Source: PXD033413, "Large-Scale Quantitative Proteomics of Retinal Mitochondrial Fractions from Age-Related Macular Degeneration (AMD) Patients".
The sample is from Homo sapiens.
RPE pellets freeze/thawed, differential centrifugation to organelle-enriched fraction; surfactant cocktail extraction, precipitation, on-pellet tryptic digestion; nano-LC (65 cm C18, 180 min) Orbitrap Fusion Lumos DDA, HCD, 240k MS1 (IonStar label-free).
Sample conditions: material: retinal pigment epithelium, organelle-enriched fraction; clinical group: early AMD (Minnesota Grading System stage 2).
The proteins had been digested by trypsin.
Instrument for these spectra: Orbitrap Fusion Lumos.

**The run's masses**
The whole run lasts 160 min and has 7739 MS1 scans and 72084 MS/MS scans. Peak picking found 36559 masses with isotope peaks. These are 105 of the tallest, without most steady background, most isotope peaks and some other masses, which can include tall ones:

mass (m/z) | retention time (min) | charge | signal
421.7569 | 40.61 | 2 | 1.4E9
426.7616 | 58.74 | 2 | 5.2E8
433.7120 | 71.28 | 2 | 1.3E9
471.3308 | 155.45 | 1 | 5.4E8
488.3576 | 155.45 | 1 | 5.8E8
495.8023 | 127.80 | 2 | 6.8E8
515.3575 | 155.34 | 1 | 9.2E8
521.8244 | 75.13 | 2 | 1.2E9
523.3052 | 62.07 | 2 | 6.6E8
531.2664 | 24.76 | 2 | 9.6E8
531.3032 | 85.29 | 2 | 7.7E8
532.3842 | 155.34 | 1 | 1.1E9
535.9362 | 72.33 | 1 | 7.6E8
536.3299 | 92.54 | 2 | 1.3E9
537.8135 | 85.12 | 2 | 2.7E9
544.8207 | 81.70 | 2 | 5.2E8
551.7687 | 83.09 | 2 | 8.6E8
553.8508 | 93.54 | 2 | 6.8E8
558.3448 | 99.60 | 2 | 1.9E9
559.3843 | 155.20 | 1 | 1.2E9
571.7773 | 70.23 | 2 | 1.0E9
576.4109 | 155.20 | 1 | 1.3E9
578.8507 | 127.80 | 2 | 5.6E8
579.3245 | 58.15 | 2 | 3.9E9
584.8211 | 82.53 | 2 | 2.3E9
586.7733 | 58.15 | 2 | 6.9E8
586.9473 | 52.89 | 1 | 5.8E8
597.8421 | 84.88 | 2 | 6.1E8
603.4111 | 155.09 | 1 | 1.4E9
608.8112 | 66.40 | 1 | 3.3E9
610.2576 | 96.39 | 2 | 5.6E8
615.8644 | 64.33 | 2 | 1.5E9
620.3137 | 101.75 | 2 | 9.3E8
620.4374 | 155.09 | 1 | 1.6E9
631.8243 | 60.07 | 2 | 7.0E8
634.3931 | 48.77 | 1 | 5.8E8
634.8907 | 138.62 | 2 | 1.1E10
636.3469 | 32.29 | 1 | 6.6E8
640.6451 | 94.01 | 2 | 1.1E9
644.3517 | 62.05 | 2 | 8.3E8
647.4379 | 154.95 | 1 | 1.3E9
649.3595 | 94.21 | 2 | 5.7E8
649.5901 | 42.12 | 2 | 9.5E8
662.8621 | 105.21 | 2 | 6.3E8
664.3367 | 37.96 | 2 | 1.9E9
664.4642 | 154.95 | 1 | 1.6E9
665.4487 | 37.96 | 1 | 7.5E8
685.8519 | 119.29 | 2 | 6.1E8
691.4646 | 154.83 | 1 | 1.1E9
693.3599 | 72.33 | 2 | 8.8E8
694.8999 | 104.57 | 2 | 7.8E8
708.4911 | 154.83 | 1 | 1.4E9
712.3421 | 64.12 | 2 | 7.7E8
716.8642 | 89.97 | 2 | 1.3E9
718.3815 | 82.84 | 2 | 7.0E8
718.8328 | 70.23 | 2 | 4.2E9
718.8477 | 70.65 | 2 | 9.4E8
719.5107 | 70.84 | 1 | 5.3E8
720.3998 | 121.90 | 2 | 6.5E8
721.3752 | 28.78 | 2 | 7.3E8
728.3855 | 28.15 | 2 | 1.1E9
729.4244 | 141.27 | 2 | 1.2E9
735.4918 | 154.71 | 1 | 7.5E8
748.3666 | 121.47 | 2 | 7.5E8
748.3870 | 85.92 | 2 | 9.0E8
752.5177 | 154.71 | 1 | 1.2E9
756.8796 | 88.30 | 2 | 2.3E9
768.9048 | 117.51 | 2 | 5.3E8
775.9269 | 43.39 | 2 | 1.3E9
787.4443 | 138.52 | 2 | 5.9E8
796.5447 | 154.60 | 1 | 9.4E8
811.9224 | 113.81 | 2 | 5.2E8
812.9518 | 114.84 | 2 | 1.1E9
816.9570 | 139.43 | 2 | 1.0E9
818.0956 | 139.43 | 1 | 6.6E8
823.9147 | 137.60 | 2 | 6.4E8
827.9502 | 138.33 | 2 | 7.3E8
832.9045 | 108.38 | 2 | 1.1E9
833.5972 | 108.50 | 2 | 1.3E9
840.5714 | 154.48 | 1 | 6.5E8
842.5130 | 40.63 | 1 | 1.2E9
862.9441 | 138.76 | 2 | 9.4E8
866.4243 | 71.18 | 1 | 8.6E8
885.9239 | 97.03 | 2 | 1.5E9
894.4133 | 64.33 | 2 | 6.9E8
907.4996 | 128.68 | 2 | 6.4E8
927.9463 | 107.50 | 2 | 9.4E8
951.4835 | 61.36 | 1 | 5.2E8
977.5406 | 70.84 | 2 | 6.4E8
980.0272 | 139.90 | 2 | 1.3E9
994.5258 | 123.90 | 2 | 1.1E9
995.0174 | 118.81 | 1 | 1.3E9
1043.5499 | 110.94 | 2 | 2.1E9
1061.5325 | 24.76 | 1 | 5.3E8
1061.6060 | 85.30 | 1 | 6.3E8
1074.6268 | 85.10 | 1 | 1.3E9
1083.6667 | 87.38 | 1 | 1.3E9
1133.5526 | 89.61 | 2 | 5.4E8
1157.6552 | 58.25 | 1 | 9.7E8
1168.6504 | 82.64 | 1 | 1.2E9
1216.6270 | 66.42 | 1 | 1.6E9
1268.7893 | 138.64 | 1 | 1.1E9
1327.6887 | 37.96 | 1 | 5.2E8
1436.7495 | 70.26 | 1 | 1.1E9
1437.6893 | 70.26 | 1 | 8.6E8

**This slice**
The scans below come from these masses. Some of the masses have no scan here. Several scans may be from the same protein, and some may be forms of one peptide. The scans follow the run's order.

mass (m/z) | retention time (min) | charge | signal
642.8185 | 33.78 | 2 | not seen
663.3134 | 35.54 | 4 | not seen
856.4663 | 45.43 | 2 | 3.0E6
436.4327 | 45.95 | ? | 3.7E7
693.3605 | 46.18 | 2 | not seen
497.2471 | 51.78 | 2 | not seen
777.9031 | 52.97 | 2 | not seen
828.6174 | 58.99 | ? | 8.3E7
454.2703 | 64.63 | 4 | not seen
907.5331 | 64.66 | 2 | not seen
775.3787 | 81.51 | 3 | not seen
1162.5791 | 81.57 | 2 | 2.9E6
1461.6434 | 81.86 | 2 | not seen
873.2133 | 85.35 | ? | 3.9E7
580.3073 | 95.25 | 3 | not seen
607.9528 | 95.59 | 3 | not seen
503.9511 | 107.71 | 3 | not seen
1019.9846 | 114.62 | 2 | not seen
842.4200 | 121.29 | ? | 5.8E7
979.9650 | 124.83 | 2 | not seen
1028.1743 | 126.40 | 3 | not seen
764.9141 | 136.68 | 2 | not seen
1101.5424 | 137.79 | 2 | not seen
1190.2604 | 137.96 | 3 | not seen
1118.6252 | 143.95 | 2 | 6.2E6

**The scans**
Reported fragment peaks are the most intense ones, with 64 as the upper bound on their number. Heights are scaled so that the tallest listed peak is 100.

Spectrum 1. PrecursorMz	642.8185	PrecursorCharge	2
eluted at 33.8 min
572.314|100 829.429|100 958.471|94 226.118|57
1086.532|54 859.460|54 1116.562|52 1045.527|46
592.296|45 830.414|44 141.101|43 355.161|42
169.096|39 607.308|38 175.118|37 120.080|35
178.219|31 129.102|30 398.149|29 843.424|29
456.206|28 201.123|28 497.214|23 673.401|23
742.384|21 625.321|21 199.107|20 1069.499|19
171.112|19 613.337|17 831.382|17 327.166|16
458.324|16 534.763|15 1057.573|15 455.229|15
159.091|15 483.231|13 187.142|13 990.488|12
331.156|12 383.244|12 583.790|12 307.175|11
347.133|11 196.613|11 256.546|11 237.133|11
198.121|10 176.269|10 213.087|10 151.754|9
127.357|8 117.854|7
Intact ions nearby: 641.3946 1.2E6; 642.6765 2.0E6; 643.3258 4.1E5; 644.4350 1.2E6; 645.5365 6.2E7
Rank 1: TPQEWAPQTAR
Confidence: high
From: Torsin-1A-interacting protein 1 (TOR1AIP1, Q5JTV8)
Peak annotations: y5 572.314, y7 829.429, y8 958.471, y9 1086.532, y10^2 592.296, PQE internal 355.161, y1 175.118, b4 456.206, b2 199.107, y9-NH3 1069.499, a2 171.112, b3 327.166, y9-H2O^2 534.763, immonium W 159.091, WAPQ internal 483.231

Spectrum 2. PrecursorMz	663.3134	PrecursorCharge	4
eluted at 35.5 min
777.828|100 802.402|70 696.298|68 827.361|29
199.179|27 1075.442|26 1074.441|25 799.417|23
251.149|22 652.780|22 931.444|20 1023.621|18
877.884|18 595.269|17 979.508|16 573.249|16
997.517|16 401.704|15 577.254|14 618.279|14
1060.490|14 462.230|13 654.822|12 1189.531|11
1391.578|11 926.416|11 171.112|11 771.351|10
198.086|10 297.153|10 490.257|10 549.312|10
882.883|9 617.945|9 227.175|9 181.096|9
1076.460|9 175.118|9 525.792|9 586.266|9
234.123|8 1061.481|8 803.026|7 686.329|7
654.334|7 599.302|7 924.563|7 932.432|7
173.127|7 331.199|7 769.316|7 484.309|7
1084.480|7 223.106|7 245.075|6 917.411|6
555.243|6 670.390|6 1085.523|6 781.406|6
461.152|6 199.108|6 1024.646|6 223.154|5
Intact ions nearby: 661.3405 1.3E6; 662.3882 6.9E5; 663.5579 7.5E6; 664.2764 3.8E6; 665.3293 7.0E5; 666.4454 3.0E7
Rank 1: LLKEGEEPTVYSDEEEPKDESAR
Confidence: high
From: Membrane-associated progesterone receptor component 1 (PGRMC1, O00264)
Peak annotations: y13^2 777.828, y7 802.402, y12^2 696.298, y14^2 827.361, a2 199.179, y19-NH3^2 1075.442, b7 799.417, y11^2 652.780, y8 931.444, y15^2 877.884, y10^2 595.269, b9-H2O 979.508, b9 997.517, y7^2 401.704, y5 577.254, y16^3+i 618.279, y9 1060.490, y4 462.230, y10 1189.531, y12 1391.578, y16^2 926.416, PT-CO internal 171.112, b9-H2O^2 490.257, y16^3 617.945, b2 227.175, PT-H2O internal 181.096, y1 175.118, y10-H2O^2 586.266, y13-NH3^2 769.316, b4 484.309, y4-NH3^2 223.106, DE internal 245.075, y16-H2O^2 917.411, b7-H2O 781.406, SDEE internal 461.152, PT internal 199.108

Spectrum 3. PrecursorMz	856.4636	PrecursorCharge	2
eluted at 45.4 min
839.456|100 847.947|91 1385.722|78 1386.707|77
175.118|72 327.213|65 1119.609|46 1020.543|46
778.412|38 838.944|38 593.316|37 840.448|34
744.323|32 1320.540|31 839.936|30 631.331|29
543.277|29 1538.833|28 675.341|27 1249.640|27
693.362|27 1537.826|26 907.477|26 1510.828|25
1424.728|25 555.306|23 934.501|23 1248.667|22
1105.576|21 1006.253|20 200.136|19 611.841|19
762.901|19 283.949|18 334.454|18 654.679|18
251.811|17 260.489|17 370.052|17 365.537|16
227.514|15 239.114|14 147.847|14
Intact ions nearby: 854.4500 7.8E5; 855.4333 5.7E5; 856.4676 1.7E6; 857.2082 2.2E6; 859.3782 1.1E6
Rank 1: GLRHEVLEGNVGYLR
Confidence: high
From: Retinol-binding protein 3 (RBP3, P10745)
Peak annotations: prec-NH3^2 847.947, y12 1385.722, y1 175.118, b3 327.213, y10 1119.609, y9 1020.543, y7 778.412, b5 593.316, b12^2 631.331, b14+i 1538.833, y12^2 693.362, b14 1537.826, y8 907.477, b13 1424.728, b8 934.501, y11 1248.667, b10 1105.576, y13-NH3^2 762.901

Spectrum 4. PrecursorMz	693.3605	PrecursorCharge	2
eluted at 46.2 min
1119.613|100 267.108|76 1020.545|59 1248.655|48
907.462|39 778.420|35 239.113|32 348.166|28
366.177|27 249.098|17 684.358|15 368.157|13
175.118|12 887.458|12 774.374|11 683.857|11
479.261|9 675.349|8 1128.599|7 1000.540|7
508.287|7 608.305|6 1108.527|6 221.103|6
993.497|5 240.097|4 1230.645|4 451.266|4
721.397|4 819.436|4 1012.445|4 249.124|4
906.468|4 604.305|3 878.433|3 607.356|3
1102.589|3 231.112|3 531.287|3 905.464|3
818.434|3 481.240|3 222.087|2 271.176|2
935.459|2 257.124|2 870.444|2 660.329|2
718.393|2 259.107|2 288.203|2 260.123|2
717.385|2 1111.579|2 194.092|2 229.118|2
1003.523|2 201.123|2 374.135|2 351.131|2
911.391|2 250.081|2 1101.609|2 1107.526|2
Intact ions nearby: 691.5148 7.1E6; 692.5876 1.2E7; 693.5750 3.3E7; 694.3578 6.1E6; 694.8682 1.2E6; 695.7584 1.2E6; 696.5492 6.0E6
Compared with scan 3, the neutral mass is about 326.21 Da lighter. The peaks in common include that scan's y1, y7, y8, y9, y10 and y11. Shifted by that mass: scan 3's b5 to 267.108 (b2 here), b8 to 608.305 (b5 here).
Rank 1: HEVLEGNVGYLR
Confidence: high
From: Retinol-binding protein 3 (RBP3, P10745)
Peak annotations: y10 1119.613, b2 267.108, y9 1020.545, y11 1248.655, y8 907.462, y7 778.420, a2 239.113, b3-H2O 348.166, b3 366.177, b2-H2O 249.098, prec-H2O^2 684.358, y1 175.118, b4 479.261, y4 508.287, b5 608.305, y11-H2O 1230.645, y3 451.266, y6 721.397, b8 878.433, y5 607.356, y10-NH3 1102.589, y2-NH3 271.176, b9 935.459, y2 288.203, EV internal 229.118, y9-NH3 1003.523, EV-CO internal 201.123, y10-H2O 1101.609

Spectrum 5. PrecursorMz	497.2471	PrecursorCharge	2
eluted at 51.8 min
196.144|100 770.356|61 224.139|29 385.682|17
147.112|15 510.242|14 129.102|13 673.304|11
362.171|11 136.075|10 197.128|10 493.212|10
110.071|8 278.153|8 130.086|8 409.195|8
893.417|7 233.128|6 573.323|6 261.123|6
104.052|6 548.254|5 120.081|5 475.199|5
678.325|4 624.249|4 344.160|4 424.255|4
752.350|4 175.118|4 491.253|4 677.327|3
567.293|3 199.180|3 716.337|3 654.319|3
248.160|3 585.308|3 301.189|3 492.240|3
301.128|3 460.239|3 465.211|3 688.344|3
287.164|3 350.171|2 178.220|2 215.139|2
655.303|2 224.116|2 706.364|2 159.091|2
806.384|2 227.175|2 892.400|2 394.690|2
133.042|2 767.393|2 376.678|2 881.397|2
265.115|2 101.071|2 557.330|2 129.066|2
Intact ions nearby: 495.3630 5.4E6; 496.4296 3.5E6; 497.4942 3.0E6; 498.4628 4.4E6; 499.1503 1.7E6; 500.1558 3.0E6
Rank 1: unidentified

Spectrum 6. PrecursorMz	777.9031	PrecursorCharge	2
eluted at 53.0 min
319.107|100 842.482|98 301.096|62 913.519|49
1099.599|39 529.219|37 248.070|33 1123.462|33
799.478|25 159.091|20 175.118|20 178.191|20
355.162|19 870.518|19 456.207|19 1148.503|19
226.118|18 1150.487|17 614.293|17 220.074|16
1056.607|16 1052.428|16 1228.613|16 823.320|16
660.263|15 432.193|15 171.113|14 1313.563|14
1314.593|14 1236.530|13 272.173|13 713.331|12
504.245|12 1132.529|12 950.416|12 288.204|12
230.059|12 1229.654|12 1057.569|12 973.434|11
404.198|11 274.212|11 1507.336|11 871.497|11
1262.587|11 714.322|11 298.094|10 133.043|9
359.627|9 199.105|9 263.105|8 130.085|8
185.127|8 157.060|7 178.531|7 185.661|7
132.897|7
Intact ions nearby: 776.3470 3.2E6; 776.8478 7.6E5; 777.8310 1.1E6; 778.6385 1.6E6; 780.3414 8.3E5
Against scan 1, this peptide measures about 270.17 Da heavier. Shared peaks include that scan's b2, b4 and y1. Shifted by that mass: scan 1's y5 to 842.482 (y7 here), y7 to 1099.599 (y9 here).
Rank 1: TPQEWAPQTAR[Deamidated]IR
Confidence: high
From: Torsin-1A-interacting protein 1 (TOR1AIP1, Q5JTV8)
Peak annotations: y7 842.482, y8 913.519, y9 1099.599, immonium W 159.091, y1 175.118, PQE internal 355.162, b4 456.207, a2 171.113, y2 288.204, b2 199.105

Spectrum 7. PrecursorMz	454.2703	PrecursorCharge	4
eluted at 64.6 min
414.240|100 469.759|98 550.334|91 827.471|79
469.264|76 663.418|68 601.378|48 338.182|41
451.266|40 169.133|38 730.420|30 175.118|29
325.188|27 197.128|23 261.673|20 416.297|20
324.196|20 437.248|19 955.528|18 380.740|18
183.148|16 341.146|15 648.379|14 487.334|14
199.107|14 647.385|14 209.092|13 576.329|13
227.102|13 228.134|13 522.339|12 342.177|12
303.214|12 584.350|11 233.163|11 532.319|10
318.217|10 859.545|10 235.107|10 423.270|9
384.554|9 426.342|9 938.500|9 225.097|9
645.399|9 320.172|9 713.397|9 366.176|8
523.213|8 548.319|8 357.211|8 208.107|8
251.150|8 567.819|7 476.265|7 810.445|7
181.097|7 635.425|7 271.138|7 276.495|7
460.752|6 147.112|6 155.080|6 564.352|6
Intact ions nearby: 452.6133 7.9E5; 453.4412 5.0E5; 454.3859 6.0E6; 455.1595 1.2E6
Rank 1: ISHLVLPVQPENALKR
Confidence: high
From: Torsin-1A-interacting protein 1 (TOR1AIP1, Q5JTV8)
Peak annotations: y7^2 414.240, y8-NH3^2 469.759, b5 550.334, y7 827.471, y8-H2O^2 469.264, b6 663.418, y5 601.378, b3 338.182, b4 451.266, PV-CO internal 169.133, y6 730.420, y1 175.118, PVQ internal 325.188, PV internal 197.128, y3 416.297, SHLV internal 437.248, y8 955.528, b7^2 380.740, PEN internal 341.146, y4 487.334, PE-CO internal 199.107, PE-H2O internal 209.092, y10^2 576.329, PE internal 227.102, VQ internal 228.134, a5 522.339, y2 303.214, y5-NH3 584.350, b5-H2O 532.319, b8 859.545, a4 423.270, y10^3 384.554, y8-NH3 938.500, SH internal 225.097, b3-H2O 320.172, y6-NH3 713.397, HL internal 251.150, y10-NH3^2 567.819, y7-NH3 810.445, a6 635.425, y7^3 276.495

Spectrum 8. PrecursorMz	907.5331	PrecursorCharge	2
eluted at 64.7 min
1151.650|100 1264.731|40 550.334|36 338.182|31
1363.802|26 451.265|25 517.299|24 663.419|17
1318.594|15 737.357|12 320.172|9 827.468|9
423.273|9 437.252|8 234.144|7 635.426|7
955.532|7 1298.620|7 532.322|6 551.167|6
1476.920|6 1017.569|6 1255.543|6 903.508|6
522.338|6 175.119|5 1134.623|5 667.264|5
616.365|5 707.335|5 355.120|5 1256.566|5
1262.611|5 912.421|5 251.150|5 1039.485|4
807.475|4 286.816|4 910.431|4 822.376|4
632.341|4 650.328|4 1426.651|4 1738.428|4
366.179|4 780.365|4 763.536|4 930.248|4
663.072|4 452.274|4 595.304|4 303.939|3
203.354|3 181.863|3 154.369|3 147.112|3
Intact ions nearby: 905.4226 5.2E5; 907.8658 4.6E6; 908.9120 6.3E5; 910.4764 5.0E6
The same neutral mass as scan 7, in a different charge state and at about the same time. Recurring here: that scan's b3, b4, b5, b6, y1, y7 and y8.
Rank 1: ISHLVLPVQPENALKR
Confidence: high
From: Torsin-1A-interacting protein 1 (TOR1AIP1, Q5JTV8)
Peak annotations: y10 1151.650, y11 1264.731, b5 550.334, b3 338.182, y12 1363.802, b4 451.265, b6 663.419, b3-H2O 320.172, y7 827.468, a4 423.273, SHLV internal 437.252, a6 635.426, y8 955.532, b5-H2O 532.322, a5 522.338, y1 175.119, y10-NH3 1134.623, HL internal 251.150, y14^2 807.475

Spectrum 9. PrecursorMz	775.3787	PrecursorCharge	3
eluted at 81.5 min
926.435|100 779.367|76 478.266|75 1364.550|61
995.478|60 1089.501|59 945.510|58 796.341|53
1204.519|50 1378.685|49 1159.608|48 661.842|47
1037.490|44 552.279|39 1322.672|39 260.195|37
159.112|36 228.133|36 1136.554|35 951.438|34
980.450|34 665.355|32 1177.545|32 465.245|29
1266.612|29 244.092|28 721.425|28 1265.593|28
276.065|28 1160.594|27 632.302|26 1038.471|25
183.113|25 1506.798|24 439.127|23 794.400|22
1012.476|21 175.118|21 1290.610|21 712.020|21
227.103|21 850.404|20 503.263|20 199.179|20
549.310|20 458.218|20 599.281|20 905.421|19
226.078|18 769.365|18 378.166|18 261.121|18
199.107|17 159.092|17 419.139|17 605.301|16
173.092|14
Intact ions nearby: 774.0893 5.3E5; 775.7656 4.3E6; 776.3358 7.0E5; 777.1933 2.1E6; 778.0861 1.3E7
Rank 1: ATQDSDTVKLEVDQELSNGFK
Confidence: high
From: Torsin-1A-interacting protein 1 (TOR1AIP1, Q5JTV8)
Peak annotations: b20^2 1089.501, y12 1378.685, y9 1037.490, y5 552.279, y10 1136.554, y6 665.355, y4 465.245, y11 1265.593, y13 1506.798, y7 794.400, y18^2 1012.476, y8-NH3 905.421, prec-H2O^3 769.365, DSDT internal 419.139, b2 173.092

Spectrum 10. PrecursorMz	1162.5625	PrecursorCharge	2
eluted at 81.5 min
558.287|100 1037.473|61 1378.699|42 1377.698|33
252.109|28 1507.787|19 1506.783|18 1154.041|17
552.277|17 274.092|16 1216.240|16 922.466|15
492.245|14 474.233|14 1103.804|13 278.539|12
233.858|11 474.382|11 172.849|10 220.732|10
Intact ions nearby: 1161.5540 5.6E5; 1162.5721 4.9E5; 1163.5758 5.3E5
The same neutral mass as scan 9, in a different charge state and at about the same time. The peaks in common include scan 9's y5, y12 and y13.
Rank 1: ATQDSDTVKLEVDQELSNGFK
Confidence: fairly high
From: Torsin-1A-interacting protein 1 (TOR1AIP1, Q5JTV8)
Peak annotations: y12 1378.699, y13+i 1507.787, y13 1506.783, prec-NH3^2 1154.041, y5 552.277, y8 922.466

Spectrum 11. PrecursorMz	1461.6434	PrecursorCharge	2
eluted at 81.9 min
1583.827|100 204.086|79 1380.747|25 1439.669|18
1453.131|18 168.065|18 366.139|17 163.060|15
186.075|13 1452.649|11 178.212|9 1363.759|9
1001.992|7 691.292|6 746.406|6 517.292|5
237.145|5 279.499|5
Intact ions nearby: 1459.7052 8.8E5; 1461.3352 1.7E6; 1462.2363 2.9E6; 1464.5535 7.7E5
Rank 1: unassigned

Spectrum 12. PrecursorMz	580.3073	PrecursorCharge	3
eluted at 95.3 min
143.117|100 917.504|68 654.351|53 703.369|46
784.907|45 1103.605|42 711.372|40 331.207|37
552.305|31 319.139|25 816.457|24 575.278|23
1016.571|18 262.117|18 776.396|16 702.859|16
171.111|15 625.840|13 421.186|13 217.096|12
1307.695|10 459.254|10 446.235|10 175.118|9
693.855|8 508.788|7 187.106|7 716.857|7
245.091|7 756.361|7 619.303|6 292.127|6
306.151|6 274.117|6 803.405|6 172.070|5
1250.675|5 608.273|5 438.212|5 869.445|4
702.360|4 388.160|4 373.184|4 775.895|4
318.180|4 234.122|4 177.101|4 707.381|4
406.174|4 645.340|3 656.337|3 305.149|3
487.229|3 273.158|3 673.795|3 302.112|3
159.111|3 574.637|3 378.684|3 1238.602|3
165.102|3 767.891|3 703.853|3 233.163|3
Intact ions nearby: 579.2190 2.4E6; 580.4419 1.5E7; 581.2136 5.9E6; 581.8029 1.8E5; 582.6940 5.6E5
Rank 1: GIFNGFSVTLKEDGVR
Confidence: high
From: Solute carrier family 25 member 3 (SLC25A3, Q00325)
Peak annotations: a2 143.117, y8 917.504, y12^2 654.351, y6 703.369, y14^2 784.907, y10 1103.605, y13^2 711.372, y3 331.207, y10^2 552.305, FNG internal 319.139, y7 816.457, y5 575.278, y9 1016.571, FN internal 262.117, y14-NH3^2 776.396, y13-NH3^2 702.859, b2 171.111, y11^2 625.840, y12 1307.695, y8^2 459.254, y4 446.235, y1 175.118, y9^2 508.788, SV internal 187.106, GFS internal 292.127, GFS-H2O internal 274.117, NG internal 172.070, y11 1250.675, y13-H2O^2 702.360, y14-H2O^2 775.895, b3 318.180, FN-CO internal 234.122, NGFS internal 406.174, y12-H2O^2 645.340, SV-CO internal 159.111, prec-NH3^3 574.637

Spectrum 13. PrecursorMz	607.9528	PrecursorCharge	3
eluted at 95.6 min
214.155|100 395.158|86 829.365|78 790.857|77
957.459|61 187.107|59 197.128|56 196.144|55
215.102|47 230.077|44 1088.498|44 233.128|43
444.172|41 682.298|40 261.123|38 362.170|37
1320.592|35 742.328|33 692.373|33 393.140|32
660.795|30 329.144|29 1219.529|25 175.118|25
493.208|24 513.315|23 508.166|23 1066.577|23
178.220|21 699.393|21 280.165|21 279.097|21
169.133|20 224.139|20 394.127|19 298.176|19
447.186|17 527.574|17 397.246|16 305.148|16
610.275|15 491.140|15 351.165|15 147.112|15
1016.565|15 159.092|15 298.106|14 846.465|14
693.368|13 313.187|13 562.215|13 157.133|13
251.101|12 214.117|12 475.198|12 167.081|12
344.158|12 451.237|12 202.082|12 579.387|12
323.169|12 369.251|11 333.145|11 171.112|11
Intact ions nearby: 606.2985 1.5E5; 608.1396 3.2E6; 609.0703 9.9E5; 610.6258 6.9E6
Rank 1: QIPYTMMKFAC[Carbamidomethyl]FER
Confidence: high
From: Solute carrier family 25 member 3 (SLC25A3, Q00325)
Peak annotations: a2 214.155, y6 829.365, y12^2 790.857, y7 957.459, y8 1088.498, y5 682.298, PYT internal 362.170, y10 1320.592, y11^2 742.328, y10^2 660.795, y9 1219.529, y1 175.118, PYTM internal 493.208, b2-H2O 224.139, y12^3 527.574, y9^2 610.275, PYT-H2O internal 344.158, y3 451.237, y5-NH3^2 333.145

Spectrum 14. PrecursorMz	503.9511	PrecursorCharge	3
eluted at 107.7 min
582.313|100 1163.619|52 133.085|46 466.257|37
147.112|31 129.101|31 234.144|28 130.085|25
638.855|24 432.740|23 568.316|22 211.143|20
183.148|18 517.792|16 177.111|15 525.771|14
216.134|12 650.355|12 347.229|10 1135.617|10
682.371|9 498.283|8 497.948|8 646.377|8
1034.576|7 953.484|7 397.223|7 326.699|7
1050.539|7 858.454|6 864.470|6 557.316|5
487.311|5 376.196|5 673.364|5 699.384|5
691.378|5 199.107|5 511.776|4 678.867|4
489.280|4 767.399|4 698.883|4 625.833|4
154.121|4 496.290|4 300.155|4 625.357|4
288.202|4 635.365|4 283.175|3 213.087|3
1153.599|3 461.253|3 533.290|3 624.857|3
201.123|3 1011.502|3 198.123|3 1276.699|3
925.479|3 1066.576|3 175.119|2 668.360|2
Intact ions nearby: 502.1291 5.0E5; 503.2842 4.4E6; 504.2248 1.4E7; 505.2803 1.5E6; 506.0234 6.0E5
Rank 1: IFIFNQTGIEAKK picked at isotope +1
Confidence: fairly high
From: Thioredoxin domain-containing protein 15 (TXNDC15, Q96J42)
Peak annotations: b10 1163.619, y1 147.112, y1-NH3 130.085, y10^2 568.316, y10 1135.617, prec-NH3^3+i 498.283, prec-NH3^3 497.948, b9 1034.576, b7 864.470, b12-NH3^2 673.364, y11^2+i 625.357, b5 635.365, y11^2 624.857

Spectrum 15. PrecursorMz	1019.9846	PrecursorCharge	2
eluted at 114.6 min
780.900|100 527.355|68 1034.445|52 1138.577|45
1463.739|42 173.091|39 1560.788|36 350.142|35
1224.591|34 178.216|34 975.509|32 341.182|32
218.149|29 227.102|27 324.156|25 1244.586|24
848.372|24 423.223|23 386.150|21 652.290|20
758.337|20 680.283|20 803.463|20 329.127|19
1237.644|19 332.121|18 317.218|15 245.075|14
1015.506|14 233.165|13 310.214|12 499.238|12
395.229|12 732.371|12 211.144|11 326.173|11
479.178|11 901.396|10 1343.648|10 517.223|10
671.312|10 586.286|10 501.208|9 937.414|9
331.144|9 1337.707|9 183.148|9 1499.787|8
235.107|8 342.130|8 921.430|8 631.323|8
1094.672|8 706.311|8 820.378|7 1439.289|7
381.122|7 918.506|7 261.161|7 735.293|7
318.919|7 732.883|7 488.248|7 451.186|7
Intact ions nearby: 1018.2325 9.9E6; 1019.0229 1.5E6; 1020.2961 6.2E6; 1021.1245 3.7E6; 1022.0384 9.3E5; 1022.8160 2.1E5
Rank 1: FSDEPPEVYGDFEPLVAK
Confidence: high
From: Torsin-1A-interacting protein 1 (TOR1AIP1, Q5JTV8)
Peak annotations: y14^2 780.900, y5 527.355, y10 1138.577, y13 1463.739, y14 1560.788, y9 975.509, y2 218.149, EPP internal 324.156, PPEV internal 423.223, y7 803.463, y11 1237.644, b3-H2O 332.121, y3 317.218, PLV internal 310.214, y13^2 732.371, PEV internal 326.173, b4 479.178, b8 901.396, PPEVY internal 586.286, b2 235.107, DEP internal 342.130

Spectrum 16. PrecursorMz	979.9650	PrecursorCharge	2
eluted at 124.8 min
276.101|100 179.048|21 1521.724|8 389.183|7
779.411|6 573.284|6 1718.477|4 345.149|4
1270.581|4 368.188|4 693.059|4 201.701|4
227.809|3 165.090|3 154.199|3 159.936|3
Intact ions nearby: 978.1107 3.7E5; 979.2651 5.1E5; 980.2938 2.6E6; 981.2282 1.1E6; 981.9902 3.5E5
Rank 1: SLGPLGGGSQTWEGSGVLPC[Carbamidomethyl]
Confidence: low
From: Retinol-binding protein 3 (RBP3, P10745), if the peptide is right
Peak annotations: y2 276.101, y1 179.048, y3 389.183, b13 1270.581

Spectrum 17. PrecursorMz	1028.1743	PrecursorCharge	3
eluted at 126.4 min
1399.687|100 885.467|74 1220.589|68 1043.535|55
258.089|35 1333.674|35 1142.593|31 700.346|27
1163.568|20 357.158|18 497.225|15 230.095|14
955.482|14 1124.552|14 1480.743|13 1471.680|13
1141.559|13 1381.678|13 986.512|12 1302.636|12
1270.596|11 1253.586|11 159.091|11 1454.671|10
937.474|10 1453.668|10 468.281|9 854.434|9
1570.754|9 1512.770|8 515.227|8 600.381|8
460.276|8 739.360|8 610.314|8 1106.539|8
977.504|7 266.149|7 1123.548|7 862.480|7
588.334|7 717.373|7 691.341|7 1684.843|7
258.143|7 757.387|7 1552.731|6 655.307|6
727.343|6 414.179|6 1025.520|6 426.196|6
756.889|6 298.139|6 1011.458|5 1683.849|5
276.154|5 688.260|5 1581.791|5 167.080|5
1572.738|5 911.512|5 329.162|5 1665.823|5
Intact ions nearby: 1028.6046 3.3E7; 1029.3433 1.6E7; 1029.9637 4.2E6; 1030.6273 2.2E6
Rank 1: SLGPLGGGSQTWEGSGVLPC[Carbamidomethyl]VGTPAEQALEK
Confidence: high
From: Retinol-binding protein 3 (RBP3, P10745)
Peak annotations: y13 1399.687, y8 885.467, y10 1043.535, PC[Carbamidomethyl] internal 258.089, y11 1142.593, y13^2 700.346, PC[Carbamidomethyl]V internal 357.158, PC[Carbamidomethyl]-CO internal 230.095, b11 955.482, b16 1471.680, b12 1141.559, y13-H2O 1381.678, y9 986.512, y12 1302.636, b13 1270.596, b13-NH3 1253.586, immonium W 159.091, b16-H2O+i 1454.671, b11-H2O 937.474, b16-H2O 1453.668, b5 468.281, b10 854.434, b17 1570.754, y14 1512.770, PC[Carbamidomethyl]VGT internal 515.227, y4 460.276, PAEQAL internal 610.314, y21-NH3^2 1106.539, b12-H2O 1123.548, y5 588.334, y6 717.373, y13-H2O^2 691.341, b3 258.143, y14^2+i 757.387, b17-H2O 1552.731, PC[Carbamidomethyl]VG internal 414.179, y10-H2O 1025.520, PAEQ internal 426.196, y14^2 756.889, PAE internal 298.139, y2 276.154, b18-H2O 1665.823

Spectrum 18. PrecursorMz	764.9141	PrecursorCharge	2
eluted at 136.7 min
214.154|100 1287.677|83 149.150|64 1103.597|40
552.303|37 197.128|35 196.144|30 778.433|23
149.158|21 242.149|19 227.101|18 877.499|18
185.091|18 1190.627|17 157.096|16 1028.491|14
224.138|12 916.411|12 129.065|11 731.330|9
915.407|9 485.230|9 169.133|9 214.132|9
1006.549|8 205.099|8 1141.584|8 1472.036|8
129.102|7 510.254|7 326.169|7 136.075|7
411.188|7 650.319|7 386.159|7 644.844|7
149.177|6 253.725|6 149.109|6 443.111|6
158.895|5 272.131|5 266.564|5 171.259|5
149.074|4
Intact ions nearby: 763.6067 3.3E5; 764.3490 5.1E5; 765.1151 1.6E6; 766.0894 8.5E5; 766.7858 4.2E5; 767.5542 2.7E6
Rank 1: QIPSPEVFEELIK
Confidence: high
From: Retinol-binding protein 3 (RBP3, P10745)
Peak annotations: a2 214.154, y11 1287.677, y9 1103.597, y9^2 552.303, y6 778.433, b2 242.149, PE internal 227.101, y7 877.499, PS internal 185.091, y10 1190.627, PS-CO internal 157.096, b2-H2O 224.138, y8 1006.549, y1-H2O 129.102, PSPEV internal 510.254, PEV internal 326.169, PSPE internal 411.188

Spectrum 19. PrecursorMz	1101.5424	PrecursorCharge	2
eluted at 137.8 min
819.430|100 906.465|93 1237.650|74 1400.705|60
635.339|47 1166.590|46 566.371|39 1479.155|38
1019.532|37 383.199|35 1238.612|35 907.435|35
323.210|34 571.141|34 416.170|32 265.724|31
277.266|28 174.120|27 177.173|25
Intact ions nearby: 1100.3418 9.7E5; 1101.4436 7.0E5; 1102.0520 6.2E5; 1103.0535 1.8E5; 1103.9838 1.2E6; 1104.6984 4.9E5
Rank 1: LC[Carbamidomethyl]QSEALYAFLSPSPDYLK
Confidence: fairly high
From: Sorting nexin-25 (SNX25, Q9H3E2)
Peak annotations: y7 819.430, y8 906.465, y11 1237.650, y12 1400.705, y5 635.339, y10 1166.590, y9 1019.532

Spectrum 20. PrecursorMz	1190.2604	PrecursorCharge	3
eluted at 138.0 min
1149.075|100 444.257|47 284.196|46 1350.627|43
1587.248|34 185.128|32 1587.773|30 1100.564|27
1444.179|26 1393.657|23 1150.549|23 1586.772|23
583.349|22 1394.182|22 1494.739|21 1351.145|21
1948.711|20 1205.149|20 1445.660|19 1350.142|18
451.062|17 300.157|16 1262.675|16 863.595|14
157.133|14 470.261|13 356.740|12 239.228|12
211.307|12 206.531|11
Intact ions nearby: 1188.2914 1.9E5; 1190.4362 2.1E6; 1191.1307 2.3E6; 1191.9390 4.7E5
Rank 1: ALVIGEVTSGGC[Carbamidomethyl]QPPQTYHVD[Dehydrated]DTNLYLTIPTAR
Confidence: very low
Alternative assignments: ALVIGEVTSGGC[Carbamidomethyl]QPPQTYHVDD[Dehydrated]TNLYLTIPTAR, very low; ALVIGEVTSGGC[Carbamidomethyl]QPPQT[Dehydrated]YHVDDTNLYLTIPTAR, very low; ALVIGEVTSGGC[Carbamidomethyl]QPPQTYHVDDT[Dehydrated]NLYLTIPTAR, very low
From: Retinol-binding protein 3 (RBP3, P10745), if the peptide is right
Peak annotations for the first candidate: y20^2 1149.075, y4 444.257, b3 284.196, b2 185.128, y19^2 1100.564, y26^2 1444.179, y25^2 1393.657, y29^2 1586.772, b6 583.349, y24^2 1350.142, IGE internal 300.157, a2 157.133

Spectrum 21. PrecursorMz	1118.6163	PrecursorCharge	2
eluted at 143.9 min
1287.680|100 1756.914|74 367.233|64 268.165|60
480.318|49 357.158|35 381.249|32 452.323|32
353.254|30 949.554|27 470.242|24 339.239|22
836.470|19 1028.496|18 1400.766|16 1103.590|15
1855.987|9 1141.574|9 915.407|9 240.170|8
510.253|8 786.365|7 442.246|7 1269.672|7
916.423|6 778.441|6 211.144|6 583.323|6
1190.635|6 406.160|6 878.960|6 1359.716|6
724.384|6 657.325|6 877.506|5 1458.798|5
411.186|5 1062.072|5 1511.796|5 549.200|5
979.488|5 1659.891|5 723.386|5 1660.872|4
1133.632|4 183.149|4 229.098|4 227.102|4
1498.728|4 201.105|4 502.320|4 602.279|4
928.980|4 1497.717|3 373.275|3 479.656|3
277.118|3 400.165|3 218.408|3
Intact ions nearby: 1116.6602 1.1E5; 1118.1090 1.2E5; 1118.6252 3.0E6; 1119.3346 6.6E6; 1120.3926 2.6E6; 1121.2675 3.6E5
Compared with scan 18, this peptide measures about 707.40 Da heavier. Recurring here: that scan's y6, y7, y9, y10 and y11. Moved by the same mass: scan 18's b2 to 949.554 (b9 here).
Rank 1: IPGIVPMQIPSPEVFEELIK
Confidence: high
From: Retinol-binding protein 3 (RBP3, P10745)
Peak annotations: y11 1287.680, y15 1756.914, PGIV internal 367.233, b3 268.165, b5 480.318, PMQ internal 357.158, b4 381.249, a5 452.323, a4 353.254, b9 949.554, PMQI internal 470.242, b8 836.470, y12 1400.766, y9 1103.590, y16 1855.987, a3 240.170, PSPEV internal 510.253, y11-H2O 1269.672, y6 778.441, b2 211.144, y10 1190.635, FEE internal 406.160, y15^2 878.960, b13 1359.716, PSPEVF internal 657.325, y7 877.506, b14 1458.798, PSPE internal 411.186, y19^2 1062.072, y13-NH3 1511.796, b11 1133.632, a2 183.149, PM internal 229.098, PE internal 227.102, PM-CO internal 201.105, y4 502.320, PEVFE internal 602.279, y3 373.275, FE internal 277.118

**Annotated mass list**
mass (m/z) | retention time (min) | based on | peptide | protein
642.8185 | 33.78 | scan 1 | TPQEWAPQTAR | TOR1AIP1
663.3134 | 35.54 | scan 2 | LLKEGEEPTVYSDEEEPKDESAR | PGRMC1
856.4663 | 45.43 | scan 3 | GLRHEVLEGNVGYLR | RBP3
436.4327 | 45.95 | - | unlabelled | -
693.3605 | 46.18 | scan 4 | HEVLEGNVGYLR | RBP3
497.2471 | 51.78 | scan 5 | unlabelled | -
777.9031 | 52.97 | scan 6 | TPQEWAPQTAR[Deamidated]IR | TOR1AIP1
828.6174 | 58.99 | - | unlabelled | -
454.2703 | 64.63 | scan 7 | ISHLVLPVQPENALKR | TOR1AIP1
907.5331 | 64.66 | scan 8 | ISHLVLPVQPENALKR | TOR1AIP1
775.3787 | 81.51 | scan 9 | ATQDSDTVKLEVDQELSNGFK | TOR1AIP1
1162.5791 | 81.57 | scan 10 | ATQDSDTVKLEVDQELSNGFK | TOR1AIP1
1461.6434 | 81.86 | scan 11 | unlabelled | -
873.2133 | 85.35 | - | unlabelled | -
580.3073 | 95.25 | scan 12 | GIFNGFSVTLKEDGVR | SLC25A3
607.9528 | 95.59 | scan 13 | QIPYTMMKFAC[Carbamidomethyl]FER | SLC25A3
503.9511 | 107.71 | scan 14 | IFIFNQTGIEAKK picked at isotope +1 | TXNDC15
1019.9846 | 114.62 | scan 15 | FSDEPPEVYGDFEPLVAK | TOR1AIP1
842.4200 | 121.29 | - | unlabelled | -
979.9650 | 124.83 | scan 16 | SLGPLGGGSQTWEGSGVLPC[Carbamidomethyl] (uncertain) | RBP3, if the peptide is right
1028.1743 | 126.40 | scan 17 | SLGPLGGGSQTWEGSGVLPC[Carbamidomethyl]VGTPAEQALEK | RBP3
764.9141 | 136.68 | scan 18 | QIPSPEVFEELIK | RBP3
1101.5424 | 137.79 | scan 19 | LC[Carbamidomethyl]QSEALYAFLSPSPDYLK | SNX25
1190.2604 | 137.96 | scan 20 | ALVIGEVTSGGC[Carbamidomethyl]QPPQTYHVD[Dehydrated]DTNLYLTIPTAR (only a guess) | RBP3, if the peptide is right
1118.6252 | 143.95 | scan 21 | IPGIVPMQIPSPEVFEELIK | RBP3

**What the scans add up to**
- Scans 1, 6, 7, 8, 9, 10 and 15: 5 peptides of Torsin-1A-interacting protein 1 (TOR1AIP1, Q5JTV8). These scans cover residues 59-76, 286-298, 450-470 and 564-579 of its 583 residues.
- Scans 3, 4, 17, 18 and 21: 5 peptides of Retinol-binding protein 3 (RBP3, P10745). These scans cover residues 120-134, 285-315 and 1011-1030 of its 1247 residues. Scans 16 and 20 may belong here too.
- Scans 12 and 13: 2 peptides of Solute carrier family 25 member 3 (SLC25A3, Q00325). These scans cover residues 102-117 and 227-240 of its 362 residues.